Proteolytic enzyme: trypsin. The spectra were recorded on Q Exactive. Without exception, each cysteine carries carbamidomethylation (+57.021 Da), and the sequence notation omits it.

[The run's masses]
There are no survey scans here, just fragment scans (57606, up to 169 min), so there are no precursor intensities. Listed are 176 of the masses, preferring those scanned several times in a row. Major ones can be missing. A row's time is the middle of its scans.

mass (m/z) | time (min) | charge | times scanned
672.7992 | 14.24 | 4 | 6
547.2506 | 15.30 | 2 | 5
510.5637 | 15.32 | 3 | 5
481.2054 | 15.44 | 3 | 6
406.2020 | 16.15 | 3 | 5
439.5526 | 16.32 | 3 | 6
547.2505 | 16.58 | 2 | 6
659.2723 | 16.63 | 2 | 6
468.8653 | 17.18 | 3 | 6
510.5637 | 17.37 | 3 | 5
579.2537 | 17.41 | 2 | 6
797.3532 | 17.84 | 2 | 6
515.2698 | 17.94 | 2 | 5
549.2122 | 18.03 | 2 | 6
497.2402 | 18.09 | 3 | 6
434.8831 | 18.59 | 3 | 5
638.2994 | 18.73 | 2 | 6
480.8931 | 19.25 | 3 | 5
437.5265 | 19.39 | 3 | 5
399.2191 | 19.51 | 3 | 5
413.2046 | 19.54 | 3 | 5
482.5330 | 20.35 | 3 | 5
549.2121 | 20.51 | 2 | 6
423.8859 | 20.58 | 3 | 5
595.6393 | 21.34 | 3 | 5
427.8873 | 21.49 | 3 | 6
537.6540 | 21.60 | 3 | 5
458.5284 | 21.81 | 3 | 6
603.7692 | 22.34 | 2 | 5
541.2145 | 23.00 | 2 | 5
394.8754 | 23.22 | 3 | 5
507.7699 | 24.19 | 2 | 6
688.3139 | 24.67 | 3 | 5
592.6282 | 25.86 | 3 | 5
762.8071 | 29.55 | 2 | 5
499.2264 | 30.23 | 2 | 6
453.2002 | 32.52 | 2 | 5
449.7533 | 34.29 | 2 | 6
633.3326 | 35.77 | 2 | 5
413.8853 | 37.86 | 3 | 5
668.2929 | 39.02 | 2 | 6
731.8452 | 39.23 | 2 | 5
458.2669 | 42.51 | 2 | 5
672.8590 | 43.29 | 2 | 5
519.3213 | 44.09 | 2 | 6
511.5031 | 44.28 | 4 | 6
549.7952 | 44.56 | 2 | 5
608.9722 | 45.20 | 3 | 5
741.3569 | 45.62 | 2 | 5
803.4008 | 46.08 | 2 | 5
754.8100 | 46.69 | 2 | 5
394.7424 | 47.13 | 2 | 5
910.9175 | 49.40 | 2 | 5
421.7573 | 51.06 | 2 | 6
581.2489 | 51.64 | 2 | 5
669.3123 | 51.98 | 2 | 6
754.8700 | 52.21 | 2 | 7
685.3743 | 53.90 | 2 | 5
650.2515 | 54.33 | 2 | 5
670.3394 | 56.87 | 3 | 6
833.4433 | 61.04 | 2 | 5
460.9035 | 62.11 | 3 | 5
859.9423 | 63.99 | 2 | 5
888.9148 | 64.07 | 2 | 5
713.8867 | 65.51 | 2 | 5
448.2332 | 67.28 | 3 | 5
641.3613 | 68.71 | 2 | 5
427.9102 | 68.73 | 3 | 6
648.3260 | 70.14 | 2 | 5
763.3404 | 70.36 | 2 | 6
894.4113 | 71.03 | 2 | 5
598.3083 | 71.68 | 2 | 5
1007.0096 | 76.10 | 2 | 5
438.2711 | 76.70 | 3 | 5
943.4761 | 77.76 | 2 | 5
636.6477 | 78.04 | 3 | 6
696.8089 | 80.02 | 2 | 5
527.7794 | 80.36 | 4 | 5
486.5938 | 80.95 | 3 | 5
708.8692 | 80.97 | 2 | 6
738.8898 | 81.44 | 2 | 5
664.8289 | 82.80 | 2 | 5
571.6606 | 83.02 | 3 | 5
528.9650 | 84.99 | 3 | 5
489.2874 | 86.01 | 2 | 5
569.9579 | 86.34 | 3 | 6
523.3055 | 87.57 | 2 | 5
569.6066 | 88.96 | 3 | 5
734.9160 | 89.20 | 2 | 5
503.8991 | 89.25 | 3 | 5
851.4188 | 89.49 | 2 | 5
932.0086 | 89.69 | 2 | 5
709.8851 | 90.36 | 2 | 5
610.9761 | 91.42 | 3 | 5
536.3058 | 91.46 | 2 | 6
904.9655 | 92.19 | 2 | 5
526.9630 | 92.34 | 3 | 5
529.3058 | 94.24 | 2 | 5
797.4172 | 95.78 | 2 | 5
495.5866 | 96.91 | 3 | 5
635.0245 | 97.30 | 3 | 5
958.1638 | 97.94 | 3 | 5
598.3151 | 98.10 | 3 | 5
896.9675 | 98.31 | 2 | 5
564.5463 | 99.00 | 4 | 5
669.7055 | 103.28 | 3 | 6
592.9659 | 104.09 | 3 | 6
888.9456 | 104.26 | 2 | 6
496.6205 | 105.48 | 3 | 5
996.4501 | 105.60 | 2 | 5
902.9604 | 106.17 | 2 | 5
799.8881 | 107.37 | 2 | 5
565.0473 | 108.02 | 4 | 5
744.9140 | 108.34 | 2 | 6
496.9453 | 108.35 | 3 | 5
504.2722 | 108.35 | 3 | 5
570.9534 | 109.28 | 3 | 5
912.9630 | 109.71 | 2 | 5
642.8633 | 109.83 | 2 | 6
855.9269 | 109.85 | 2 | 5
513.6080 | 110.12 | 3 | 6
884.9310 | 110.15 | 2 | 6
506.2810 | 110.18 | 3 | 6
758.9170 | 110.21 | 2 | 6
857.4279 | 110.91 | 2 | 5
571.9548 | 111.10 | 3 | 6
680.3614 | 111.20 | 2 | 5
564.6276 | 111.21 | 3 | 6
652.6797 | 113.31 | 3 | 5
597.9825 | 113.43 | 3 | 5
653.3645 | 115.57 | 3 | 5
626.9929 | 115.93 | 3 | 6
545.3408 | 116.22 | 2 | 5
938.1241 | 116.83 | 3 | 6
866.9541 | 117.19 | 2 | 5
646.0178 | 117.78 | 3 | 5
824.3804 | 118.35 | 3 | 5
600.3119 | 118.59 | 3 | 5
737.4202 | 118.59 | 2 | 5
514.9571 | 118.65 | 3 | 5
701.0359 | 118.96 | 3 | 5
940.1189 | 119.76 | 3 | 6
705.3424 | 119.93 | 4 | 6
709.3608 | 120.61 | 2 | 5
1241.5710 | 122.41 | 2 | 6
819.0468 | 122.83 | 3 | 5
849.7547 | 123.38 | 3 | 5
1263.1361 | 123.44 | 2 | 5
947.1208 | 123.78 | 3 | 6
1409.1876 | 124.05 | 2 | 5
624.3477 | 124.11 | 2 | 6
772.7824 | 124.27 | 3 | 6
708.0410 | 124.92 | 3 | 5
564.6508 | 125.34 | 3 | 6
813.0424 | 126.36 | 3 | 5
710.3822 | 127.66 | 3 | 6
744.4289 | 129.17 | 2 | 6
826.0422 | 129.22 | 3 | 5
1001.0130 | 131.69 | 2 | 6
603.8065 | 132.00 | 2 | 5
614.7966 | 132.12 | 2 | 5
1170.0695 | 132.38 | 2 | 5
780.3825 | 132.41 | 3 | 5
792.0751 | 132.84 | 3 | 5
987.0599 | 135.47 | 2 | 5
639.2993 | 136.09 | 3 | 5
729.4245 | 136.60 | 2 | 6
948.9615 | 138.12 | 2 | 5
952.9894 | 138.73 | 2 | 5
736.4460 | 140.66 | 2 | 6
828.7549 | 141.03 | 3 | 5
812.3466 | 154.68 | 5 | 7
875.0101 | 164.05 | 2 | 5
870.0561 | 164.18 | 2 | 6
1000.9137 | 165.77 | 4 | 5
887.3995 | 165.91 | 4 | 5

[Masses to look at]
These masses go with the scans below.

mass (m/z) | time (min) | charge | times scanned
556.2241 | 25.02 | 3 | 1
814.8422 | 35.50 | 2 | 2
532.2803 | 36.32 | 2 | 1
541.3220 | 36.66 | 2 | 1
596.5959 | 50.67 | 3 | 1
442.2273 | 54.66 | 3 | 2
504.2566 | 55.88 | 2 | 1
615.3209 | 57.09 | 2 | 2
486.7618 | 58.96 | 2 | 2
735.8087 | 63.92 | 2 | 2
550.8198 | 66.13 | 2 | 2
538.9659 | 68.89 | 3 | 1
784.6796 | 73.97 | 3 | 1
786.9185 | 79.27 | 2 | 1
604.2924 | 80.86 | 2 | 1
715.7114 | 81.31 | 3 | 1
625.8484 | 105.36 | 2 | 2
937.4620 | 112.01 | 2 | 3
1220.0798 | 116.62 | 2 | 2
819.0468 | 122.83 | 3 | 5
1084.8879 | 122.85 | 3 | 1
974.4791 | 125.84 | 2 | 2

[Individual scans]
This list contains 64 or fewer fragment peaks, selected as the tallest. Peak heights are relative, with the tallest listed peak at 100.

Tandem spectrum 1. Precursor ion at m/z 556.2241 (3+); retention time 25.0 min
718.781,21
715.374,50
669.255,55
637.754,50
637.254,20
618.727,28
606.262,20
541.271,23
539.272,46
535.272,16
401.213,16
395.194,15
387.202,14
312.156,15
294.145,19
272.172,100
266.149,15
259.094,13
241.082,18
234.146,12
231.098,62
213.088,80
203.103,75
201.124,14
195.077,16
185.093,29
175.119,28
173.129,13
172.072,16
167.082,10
First choice: ETVTAETDQECM[+15.9949]SK and a sodium ion in place of a proton (+21.982 Da), position not fixed by the fragments
Probability: 40%
Alternatives: anything else, probability 60%
Fragment assignments:
a2 203.103
b2-H2O 213.088
b2 231.098
y2 234.146
b3-H2O 312.156
y10^2+ 618.727
y11-CH4SO^2+ 637.254
y11^2+ 669.255
y12^2+ 718.781

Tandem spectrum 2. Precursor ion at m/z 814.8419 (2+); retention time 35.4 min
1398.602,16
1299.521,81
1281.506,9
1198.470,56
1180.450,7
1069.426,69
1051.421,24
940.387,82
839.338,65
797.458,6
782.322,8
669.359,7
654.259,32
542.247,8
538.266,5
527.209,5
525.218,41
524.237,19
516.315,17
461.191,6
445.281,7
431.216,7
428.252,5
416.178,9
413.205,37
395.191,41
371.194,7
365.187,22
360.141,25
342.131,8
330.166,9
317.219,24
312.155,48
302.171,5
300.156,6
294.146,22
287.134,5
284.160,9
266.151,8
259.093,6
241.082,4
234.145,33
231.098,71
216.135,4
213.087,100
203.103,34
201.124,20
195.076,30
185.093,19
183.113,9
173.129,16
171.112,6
First choice: ETVTEATDQECMSK
Probability: 45%
Alternatives: ETVTAETDQECMSK, probability 25%; anything else, probability 30%
These differ by one swap of neighbours.
Fragment assignments (top candidate):
TV-CO internal 173.129
TV-H2O internal 183.113
TV internal 201.124
a2 203.103
b2-H2O 213.087
y2-H2O 216.135
b2 231.098
y2 234.145
a3 302.171
b3-H2O 312.155
b3 330.166
y3 365.187
b4-H2O 413.205
ATDQ internal 416.178
b4 431.216
y4 525.218
b5-H2O 542.247
y5 654.259
y6 782.322
y9-H2O 1051.421
y9 1069.426
y10-H2O 1180.450
y10 1198.470
y11-H2O 1281.506
y11 1299.521
y12 1398.602

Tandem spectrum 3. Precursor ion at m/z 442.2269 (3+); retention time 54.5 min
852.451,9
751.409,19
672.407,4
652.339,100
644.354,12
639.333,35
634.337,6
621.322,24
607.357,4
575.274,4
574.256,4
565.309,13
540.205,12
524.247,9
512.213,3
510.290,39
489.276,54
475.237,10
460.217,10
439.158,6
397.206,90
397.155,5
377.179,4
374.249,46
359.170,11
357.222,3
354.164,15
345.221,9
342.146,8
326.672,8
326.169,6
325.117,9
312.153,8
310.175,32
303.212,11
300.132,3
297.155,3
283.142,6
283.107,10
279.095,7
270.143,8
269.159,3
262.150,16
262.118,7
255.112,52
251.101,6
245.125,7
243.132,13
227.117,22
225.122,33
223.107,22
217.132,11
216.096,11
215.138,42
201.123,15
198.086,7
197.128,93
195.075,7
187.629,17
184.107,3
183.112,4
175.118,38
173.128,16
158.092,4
First choice: unassigned

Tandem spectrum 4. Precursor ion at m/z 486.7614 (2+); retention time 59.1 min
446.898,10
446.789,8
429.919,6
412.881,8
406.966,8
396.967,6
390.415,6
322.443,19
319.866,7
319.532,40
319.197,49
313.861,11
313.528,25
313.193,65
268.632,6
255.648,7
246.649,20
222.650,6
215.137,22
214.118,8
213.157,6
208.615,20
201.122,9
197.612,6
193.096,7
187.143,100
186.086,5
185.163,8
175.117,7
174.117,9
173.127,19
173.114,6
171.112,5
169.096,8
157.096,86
First choice: unassigned

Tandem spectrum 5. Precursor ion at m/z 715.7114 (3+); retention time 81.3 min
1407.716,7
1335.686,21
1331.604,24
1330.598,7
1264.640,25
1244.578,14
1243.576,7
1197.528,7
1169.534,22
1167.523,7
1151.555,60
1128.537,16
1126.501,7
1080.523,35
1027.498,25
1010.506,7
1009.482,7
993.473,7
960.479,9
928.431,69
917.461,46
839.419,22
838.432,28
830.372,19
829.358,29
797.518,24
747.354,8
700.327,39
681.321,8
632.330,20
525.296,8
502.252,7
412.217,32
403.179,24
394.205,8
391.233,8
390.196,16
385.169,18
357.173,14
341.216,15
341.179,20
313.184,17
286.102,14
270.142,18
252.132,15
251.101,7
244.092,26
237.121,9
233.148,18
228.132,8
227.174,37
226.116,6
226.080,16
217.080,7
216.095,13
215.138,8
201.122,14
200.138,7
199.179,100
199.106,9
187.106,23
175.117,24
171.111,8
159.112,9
First choice: IINEPTAAAIAYGLDNKGGEK
Probability: 99%
Fragment assignments:
a2 199.179
GGE-H2O internal 226.080
b2 227.174
GGE internal 244.092
PTA-H2O internal 252.132
PTA internal 270.142
PTAA internal 341.179
b3 341.216
INE internal 357.173
y4 390.196
PTAAA internal 412.217
PTAAAI internal 525.296
y6 632.330
y7 747.354
y17^2+ 838.432
y9 917.461
y10 1080.523
y11 1151.555
y12 1264.640
y13 1335.686

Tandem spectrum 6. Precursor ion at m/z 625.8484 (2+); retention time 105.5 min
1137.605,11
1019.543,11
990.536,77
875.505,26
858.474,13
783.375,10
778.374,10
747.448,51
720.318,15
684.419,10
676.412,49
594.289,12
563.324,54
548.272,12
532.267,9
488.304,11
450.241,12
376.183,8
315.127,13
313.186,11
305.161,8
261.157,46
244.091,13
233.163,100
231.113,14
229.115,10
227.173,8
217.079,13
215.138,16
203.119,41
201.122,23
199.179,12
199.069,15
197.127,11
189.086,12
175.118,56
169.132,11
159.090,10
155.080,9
First choice: LFDQAIIQFR
Probability: 99%
Fragment assignments:
y1 175.118
II-CO internal 199.179
II internal 227.173
a2 233.163
DQ internal 244.091
b2 261.157
y2-NH3 305.161
QAI internal 313.186
DQA internal 315.127
b3 376.183
y3 450.241
y4 563.324
y5 676.412
y6 747.448
y7-NH3 858.474
y7 875.505
y8 990.536
y9 1137.605

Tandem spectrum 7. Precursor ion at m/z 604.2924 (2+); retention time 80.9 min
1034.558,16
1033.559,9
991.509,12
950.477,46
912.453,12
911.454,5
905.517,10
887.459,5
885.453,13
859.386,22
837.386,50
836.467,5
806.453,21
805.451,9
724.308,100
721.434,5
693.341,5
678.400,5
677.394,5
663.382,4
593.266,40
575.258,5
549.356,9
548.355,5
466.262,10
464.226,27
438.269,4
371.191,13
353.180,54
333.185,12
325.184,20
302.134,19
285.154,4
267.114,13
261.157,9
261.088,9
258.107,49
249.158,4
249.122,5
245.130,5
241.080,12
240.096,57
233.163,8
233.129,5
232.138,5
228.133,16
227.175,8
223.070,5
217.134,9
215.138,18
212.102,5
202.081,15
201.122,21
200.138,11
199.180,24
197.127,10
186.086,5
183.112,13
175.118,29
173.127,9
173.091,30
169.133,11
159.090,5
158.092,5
First choice: EQLIMEMTGR
Probability: 99%
Fragment assignments:
y1-NH3 158.092
y1 175.118
LI-CO internal 199.180
IM-CO internal 217.134
LI internal 227.175
y2 232.138
b2-H2O 240.096
b2-NH3 241.080
IM internal 245.130
b2 258.107
ME internal 261.088
y3 333.185
b3-H2O 353.180
b3 371.191
y4 464.226
b4-H2O 466.262
y5-H2O 575.258
y5 593.266
y6 724.308
y7 837.386
y8 950.477

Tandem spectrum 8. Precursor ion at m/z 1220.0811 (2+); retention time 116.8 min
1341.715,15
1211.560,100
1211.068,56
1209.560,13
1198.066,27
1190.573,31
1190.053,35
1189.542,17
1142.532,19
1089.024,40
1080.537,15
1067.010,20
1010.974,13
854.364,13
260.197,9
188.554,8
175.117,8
First choice: unassigned

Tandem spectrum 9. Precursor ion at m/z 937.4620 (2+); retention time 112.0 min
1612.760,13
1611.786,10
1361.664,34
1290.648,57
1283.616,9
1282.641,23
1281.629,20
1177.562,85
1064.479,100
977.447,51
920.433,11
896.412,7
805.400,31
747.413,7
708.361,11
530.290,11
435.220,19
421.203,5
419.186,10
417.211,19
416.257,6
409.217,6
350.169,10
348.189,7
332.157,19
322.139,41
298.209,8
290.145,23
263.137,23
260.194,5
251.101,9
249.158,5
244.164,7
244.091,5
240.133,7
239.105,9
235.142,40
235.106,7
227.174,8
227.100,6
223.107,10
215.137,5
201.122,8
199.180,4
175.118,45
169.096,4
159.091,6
First choice: YVSYALLSGDSSVLEDR
Probability: 99%
Fragment assignments:
y1 175.118
LL-CO internal 199.180
LS internal 201.122
SY-CO internal 223.107
LL internal 227.174
YA internal 235.106
a2 235.142
SY internal 251.101
b2 263.137
y2 290.145
ALL internal 298.209
SYA internal 322.139
b3-H2O 332.157
YAL internal 348.189
b3 350.169
y3 419.186
VSYA internal 421.203
SYAL internal 435.220
y7 805.400
y8 920.433
y9 977.447
y10 1064.479
y11 1177.562
y12 1290.648
y15 1611.786

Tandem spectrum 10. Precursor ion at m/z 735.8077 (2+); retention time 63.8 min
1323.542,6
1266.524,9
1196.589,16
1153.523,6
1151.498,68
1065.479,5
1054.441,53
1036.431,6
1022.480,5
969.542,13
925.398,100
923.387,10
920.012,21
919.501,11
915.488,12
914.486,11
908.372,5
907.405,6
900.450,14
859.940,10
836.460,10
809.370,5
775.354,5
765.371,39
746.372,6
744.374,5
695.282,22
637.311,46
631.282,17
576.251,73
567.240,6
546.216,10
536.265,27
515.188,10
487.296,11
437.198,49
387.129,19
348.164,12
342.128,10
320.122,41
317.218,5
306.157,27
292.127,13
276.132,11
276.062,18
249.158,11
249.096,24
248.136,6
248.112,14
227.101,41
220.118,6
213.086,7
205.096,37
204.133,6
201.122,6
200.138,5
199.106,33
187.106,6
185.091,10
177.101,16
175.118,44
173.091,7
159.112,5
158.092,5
First choice: FGDPECQTVMMR
Probability: 90%
Fragment assignments:
y1-NH3 158.092
y1 175.118
a2 177.101
DP-CO internal 185.091
PE-CO internal 199.106
TV internal 201.122
b2 205.096
DP internal 213.086
PE internal 227.101
a3 292.127
y2 306.157
b3 320.122
DPE internal 342.128
PEC internal 387.129
y3 437.198
PECQ internal 515.188
y4 536.265
b5 546.216
y9-H2O^2+ 567.240
y9^2+ 576.251
y5 637.311
y6 765.371
y7-NH3 908.372
y7 925.398
y8-H2O 1036.431
y8 1054.441
y9 1151.498
y10 1266.524
y11 1323.542

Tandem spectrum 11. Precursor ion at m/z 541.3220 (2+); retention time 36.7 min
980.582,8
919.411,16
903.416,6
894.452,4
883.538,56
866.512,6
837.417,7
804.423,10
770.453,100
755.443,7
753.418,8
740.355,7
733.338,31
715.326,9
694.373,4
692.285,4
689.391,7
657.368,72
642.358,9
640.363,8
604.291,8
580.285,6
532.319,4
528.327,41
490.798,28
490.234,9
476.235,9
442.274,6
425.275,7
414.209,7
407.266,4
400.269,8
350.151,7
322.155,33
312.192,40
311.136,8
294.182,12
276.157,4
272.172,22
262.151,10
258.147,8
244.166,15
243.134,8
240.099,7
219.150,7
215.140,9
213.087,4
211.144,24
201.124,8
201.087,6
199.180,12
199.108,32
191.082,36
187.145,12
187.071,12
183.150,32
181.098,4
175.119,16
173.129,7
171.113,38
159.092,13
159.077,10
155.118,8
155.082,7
First choice: TPLLEQRPK
Probability: 99%
Fragment assignments:
a2 171.113
b2-H2O 181.098
PL-CO internal 183.150
b2 199.108
PL internal 211.144
LE-CO internal 215.140
LE internal 243.134
y2 244.166
b3-H2O 294.182
b3 312.192
y3 400.269
b4-H2O 407.266
EQR internal 414.209
b4 425.275
y7^2+ 442.274
y8^2+ 490.798
y4 528.327
p-H2O^2+ 532.319
y5 657.368
y6 770.453
y7-NH3 866.512
y7 883.538
y8 980.582

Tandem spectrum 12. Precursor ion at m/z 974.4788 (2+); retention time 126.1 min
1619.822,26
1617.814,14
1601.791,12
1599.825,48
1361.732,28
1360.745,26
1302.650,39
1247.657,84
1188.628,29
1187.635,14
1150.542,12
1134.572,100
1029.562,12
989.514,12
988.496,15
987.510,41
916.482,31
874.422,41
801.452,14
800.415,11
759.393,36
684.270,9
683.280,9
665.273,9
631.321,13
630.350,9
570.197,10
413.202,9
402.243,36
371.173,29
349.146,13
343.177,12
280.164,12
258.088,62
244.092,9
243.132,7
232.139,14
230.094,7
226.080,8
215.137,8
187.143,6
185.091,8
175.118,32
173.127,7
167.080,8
First choice: no peptide assigned

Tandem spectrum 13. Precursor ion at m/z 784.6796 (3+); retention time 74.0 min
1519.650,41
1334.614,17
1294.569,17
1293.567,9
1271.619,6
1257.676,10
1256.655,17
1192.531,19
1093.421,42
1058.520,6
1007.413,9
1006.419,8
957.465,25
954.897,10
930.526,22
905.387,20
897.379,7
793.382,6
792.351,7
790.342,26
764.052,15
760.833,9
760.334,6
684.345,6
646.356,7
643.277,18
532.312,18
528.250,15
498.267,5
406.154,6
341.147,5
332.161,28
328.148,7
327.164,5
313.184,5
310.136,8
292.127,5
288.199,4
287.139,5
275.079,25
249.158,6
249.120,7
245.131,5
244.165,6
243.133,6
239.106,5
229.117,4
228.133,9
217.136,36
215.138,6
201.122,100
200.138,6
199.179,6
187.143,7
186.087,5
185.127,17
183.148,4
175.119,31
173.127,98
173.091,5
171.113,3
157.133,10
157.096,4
First choice: TVMINCNPETVSTDFDESHR
Probability: 99%
Fragment assignments:
a2 173.127
y1 175.119
IN-CO internal 200.138
b2 201.122
MI-CO internal 217.136
IN internal 228.133
MI internal 245.131
NC internal 275.079
PET-H2O internal 310.136
PET internal 328.148
b3 332.161
NPE internal 341.147
y4 528.250
y5 643.277
y13^2+ 760.334
y13^2+ isotope 760.833
y6 790.342
y15^2+ 897.379
y7 905.387
y8 1006.419
y10 1192.531
y11 1293.567
y13 1519.650

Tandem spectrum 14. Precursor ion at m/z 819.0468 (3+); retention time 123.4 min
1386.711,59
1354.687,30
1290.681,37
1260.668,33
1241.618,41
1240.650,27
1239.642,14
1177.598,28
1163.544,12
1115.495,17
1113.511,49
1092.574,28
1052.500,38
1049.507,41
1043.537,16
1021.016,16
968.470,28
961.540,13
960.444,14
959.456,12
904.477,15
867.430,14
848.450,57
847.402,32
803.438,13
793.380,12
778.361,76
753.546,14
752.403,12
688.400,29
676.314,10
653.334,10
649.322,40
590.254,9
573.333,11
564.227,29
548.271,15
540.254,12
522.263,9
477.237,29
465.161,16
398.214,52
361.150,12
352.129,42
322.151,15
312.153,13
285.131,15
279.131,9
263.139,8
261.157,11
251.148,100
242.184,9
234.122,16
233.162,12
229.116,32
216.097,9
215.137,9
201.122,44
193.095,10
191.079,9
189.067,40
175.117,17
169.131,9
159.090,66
First choice: MGYWDADYQIKDTDVLAM[+15.9949]FR picked at isotope +1
Probability: 90%
Fragment assignments:
immonium W 159.090
y1 175.117
b2 189.067
b3 352.129
y4 540.254
y5 653.334
y6 752.403
y7 867.430
y8-CH4SO 904.477
y8 968.470

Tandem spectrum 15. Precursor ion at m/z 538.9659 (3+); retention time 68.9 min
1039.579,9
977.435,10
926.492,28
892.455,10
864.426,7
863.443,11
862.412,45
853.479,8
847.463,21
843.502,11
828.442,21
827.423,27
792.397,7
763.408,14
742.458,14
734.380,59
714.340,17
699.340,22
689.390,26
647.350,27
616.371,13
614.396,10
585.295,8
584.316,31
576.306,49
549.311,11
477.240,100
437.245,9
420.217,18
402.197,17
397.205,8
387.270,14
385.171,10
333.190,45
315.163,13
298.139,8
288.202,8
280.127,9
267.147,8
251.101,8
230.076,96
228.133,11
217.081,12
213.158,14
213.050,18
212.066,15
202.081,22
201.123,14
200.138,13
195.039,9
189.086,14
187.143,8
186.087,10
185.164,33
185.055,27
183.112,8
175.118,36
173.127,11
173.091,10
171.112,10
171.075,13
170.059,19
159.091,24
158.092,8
First choice: KNQVDELVLVGGSTR
Probability: 90%
Fragment assignments:
y1-NH3 158.092
y1 175.118
GGS internal 202.081
y4 420.217
y5 477.240
y6 576.306
b5 585.295
y7 689.390
b6 714.340
b7 827.423
b8 926.492
b9 1039.579

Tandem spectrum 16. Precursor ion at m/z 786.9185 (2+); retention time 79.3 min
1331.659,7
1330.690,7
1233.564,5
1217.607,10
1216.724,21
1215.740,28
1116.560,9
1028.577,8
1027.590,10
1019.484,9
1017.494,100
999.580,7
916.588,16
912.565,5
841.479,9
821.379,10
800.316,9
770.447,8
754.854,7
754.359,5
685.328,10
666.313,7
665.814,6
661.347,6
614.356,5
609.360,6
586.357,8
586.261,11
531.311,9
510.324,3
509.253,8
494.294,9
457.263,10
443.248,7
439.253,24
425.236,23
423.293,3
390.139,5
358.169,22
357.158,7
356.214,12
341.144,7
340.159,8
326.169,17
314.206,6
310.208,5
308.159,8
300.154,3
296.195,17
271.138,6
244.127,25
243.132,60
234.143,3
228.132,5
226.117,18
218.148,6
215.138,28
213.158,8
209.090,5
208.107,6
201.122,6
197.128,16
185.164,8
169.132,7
First choice: IELTVPVCTQVGEK
Probability: 90%
Fragment assignments:
a2 215.138
b2 243.132
VPV internal 296.195
LTV internal 314.206
b3 356.214
PVC internal 357.158
CTQ internal 390.139
b4-H2O 439.253
ELTV internal 443.248
b4 457.263
y9^2+ 509.253
PVCTQ internal 586.261
y6 661.347
PVCTQV internal 685.328
y7 821.379
y9 1017.494
y10 1116.560
y11 1217.607
y12 1330.690

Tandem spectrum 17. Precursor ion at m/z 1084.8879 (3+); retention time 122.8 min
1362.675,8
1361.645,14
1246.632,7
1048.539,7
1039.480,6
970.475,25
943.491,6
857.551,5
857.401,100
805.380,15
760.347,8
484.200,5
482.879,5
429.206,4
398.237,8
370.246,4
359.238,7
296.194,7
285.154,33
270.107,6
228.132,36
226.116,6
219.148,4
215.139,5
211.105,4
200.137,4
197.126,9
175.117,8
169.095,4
First choice: NLGIPVVSIVDTNSNPDGVDYIIPGNDDAIR
Probability: 90%
Fragment assignments:
y1 175.117
PV internal 197.126
a2 200.137
b2-NH3 211.105
b2 228.132
PDG internal 270.107
b3 285.154
PVV internal 296.194
y3 359.238
b4 398.237
y8^2+ 429.206
PDGVD internal 484.200
y7 760.347
y8 857.401
y9 970.475
y11 1246.632
y12 1361.645

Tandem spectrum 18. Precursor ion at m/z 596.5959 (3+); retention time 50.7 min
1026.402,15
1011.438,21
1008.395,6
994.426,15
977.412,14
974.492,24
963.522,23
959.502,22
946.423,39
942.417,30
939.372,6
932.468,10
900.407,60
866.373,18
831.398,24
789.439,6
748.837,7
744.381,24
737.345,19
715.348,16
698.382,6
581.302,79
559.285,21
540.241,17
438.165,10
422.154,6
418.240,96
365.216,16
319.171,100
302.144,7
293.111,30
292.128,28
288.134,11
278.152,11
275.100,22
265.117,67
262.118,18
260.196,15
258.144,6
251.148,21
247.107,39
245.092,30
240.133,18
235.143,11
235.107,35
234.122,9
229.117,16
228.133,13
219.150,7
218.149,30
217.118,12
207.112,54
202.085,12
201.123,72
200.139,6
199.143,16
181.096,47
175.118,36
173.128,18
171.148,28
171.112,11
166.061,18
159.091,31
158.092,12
First choice: unassigned

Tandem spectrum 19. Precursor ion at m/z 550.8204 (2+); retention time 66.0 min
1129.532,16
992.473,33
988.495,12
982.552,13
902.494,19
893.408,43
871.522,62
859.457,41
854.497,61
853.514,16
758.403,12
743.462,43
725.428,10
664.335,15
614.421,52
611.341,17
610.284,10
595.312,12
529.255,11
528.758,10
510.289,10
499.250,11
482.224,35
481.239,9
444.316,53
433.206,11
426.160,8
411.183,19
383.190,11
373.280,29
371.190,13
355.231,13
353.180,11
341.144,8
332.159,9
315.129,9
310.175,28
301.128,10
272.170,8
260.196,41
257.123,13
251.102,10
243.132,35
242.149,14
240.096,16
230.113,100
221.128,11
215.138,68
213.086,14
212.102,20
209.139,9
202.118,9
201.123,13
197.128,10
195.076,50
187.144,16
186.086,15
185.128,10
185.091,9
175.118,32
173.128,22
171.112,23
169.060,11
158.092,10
First choice: TQQEGIALLK
Probability: 99%
Fragment assignments:
a2 202.118
b2-H2O 212.102
b2-NH3 213.086
b2 230.113
GIA internal 242.149
y2 260.196
QEG internal 315.129
b3-NH3 341.144
GIAL internal 355.231
EGIA internal 371.190
y3 373.280
y4 444.316
y6 614.421
y7 743.462
y8-H2O 853.514
y8-NH3 854.497
y8 871.522
y9-NH3 982.552

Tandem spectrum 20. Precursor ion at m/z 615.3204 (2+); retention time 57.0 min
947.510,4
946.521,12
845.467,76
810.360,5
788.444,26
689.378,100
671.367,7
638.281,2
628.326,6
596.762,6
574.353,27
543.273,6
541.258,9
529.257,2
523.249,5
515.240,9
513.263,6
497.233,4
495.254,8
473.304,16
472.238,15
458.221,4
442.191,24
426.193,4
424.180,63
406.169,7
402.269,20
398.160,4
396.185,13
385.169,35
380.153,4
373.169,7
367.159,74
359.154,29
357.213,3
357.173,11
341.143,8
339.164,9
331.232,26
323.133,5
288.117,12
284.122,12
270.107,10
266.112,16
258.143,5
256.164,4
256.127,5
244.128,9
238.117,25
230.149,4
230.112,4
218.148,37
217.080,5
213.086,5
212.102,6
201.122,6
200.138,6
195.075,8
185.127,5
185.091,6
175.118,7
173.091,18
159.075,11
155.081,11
First choice: unknown

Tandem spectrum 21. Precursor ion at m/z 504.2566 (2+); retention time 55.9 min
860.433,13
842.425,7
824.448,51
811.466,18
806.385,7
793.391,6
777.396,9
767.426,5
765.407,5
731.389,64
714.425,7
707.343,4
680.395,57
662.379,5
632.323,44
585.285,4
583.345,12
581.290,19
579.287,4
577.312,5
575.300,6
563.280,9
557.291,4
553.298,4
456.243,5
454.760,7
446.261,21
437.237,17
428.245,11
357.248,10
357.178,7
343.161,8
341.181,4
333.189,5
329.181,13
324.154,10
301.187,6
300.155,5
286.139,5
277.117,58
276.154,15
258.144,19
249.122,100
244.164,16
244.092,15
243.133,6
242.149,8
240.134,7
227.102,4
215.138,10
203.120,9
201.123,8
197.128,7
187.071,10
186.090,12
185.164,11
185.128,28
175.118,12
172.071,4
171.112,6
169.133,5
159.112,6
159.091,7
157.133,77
First choice: FEVGEGIEK
Probability: 98%
Fragment assignments:
GEG internal 244.092
a2 249.122
y2-H2O 258.144
y2 276.154
b2 277.117
EVG internal 286.139
EGI internal 300.155
VGEG internal 343.161
GEGI internal 357.178
y4-H2O 428.245
y4 446.261
y5-H2O 557.291
y5 575.300
y6 632.323
y7 731.389
y8-H2O 842.425
y8 860.433

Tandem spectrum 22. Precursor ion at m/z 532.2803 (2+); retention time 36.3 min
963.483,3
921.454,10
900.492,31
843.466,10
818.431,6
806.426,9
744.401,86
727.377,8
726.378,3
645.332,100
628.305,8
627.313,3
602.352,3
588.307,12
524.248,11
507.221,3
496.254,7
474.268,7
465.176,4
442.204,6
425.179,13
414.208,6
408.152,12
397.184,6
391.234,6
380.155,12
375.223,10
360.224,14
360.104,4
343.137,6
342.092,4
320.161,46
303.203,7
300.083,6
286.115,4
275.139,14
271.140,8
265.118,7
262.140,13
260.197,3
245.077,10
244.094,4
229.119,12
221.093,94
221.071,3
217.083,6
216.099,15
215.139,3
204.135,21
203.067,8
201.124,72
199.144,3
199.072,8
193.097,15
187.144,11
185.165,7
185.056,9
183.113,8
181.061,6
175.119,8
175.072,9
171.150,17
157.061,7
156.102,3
First choice: YGVVGNNGVGK
Probability: 99%
Fragment assignments:
VV-CO internal 171.150
a2 193.097
VV internal 199.144
y2 204.135
b2 221.093
VGN internal 271.140
GNN internal 286.115
y3 303.203
b3 320.161
GNNG internal 343.137
y4 360.224
y5 474.268
y6 588.307
y7-NH3 628.305
y7 645.332
y8-NH3 727.377
y8 744.401
y9 843.466
y10 900.492

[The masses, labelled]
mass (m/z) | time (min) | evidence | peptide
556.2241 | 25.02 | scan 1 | ETVTAETDQECM[+15.9949]SK, carrying a sodium ion in place of a proton (+21.982 Da) at an undetermined site (only a guess)
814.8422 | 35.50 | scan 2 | ETVTEATDQECMSK (only a guess)
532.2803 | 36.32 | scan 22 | YGVVGNNGVGK
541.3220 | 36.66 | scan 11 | TPLLEQRPK
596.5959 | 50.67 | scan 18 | unknown
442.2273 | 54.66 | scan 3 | unknown
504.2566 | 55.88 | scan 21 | FEVGEGIEK
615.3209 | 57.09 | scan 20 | unknown
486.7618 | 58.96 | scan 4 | unknown
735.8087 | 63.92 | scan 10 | FGDPECQTVMMR
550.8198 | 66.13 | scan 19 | TQQEGIALLK
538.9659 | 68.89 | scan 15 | KNQVDELVLVGGSTR
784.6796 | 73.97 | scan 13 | TVMINCNPETVSTDFDESHR
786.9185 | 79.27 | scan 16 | IELTVPVCTQVGEK
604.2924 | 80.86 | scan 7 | EQLIMEMTGR
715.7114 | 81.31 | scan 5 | IINEPTAAAIAYGLDNKGGEK
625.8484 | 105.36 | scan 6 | LFDQAIIQFR
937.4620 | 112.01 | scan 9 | YVSYALLSGDSSVLEDR
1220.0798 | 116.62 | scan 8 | unknown
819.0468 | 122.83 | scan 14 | MGYWDADYQIKDTDVLAM[+15.9949]FR picked at isotope +1
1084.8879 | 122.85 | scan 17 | NLGIPVVSIVDTNSNPDGVDYIIPGNDDAIR
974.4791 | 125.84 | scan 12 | unknown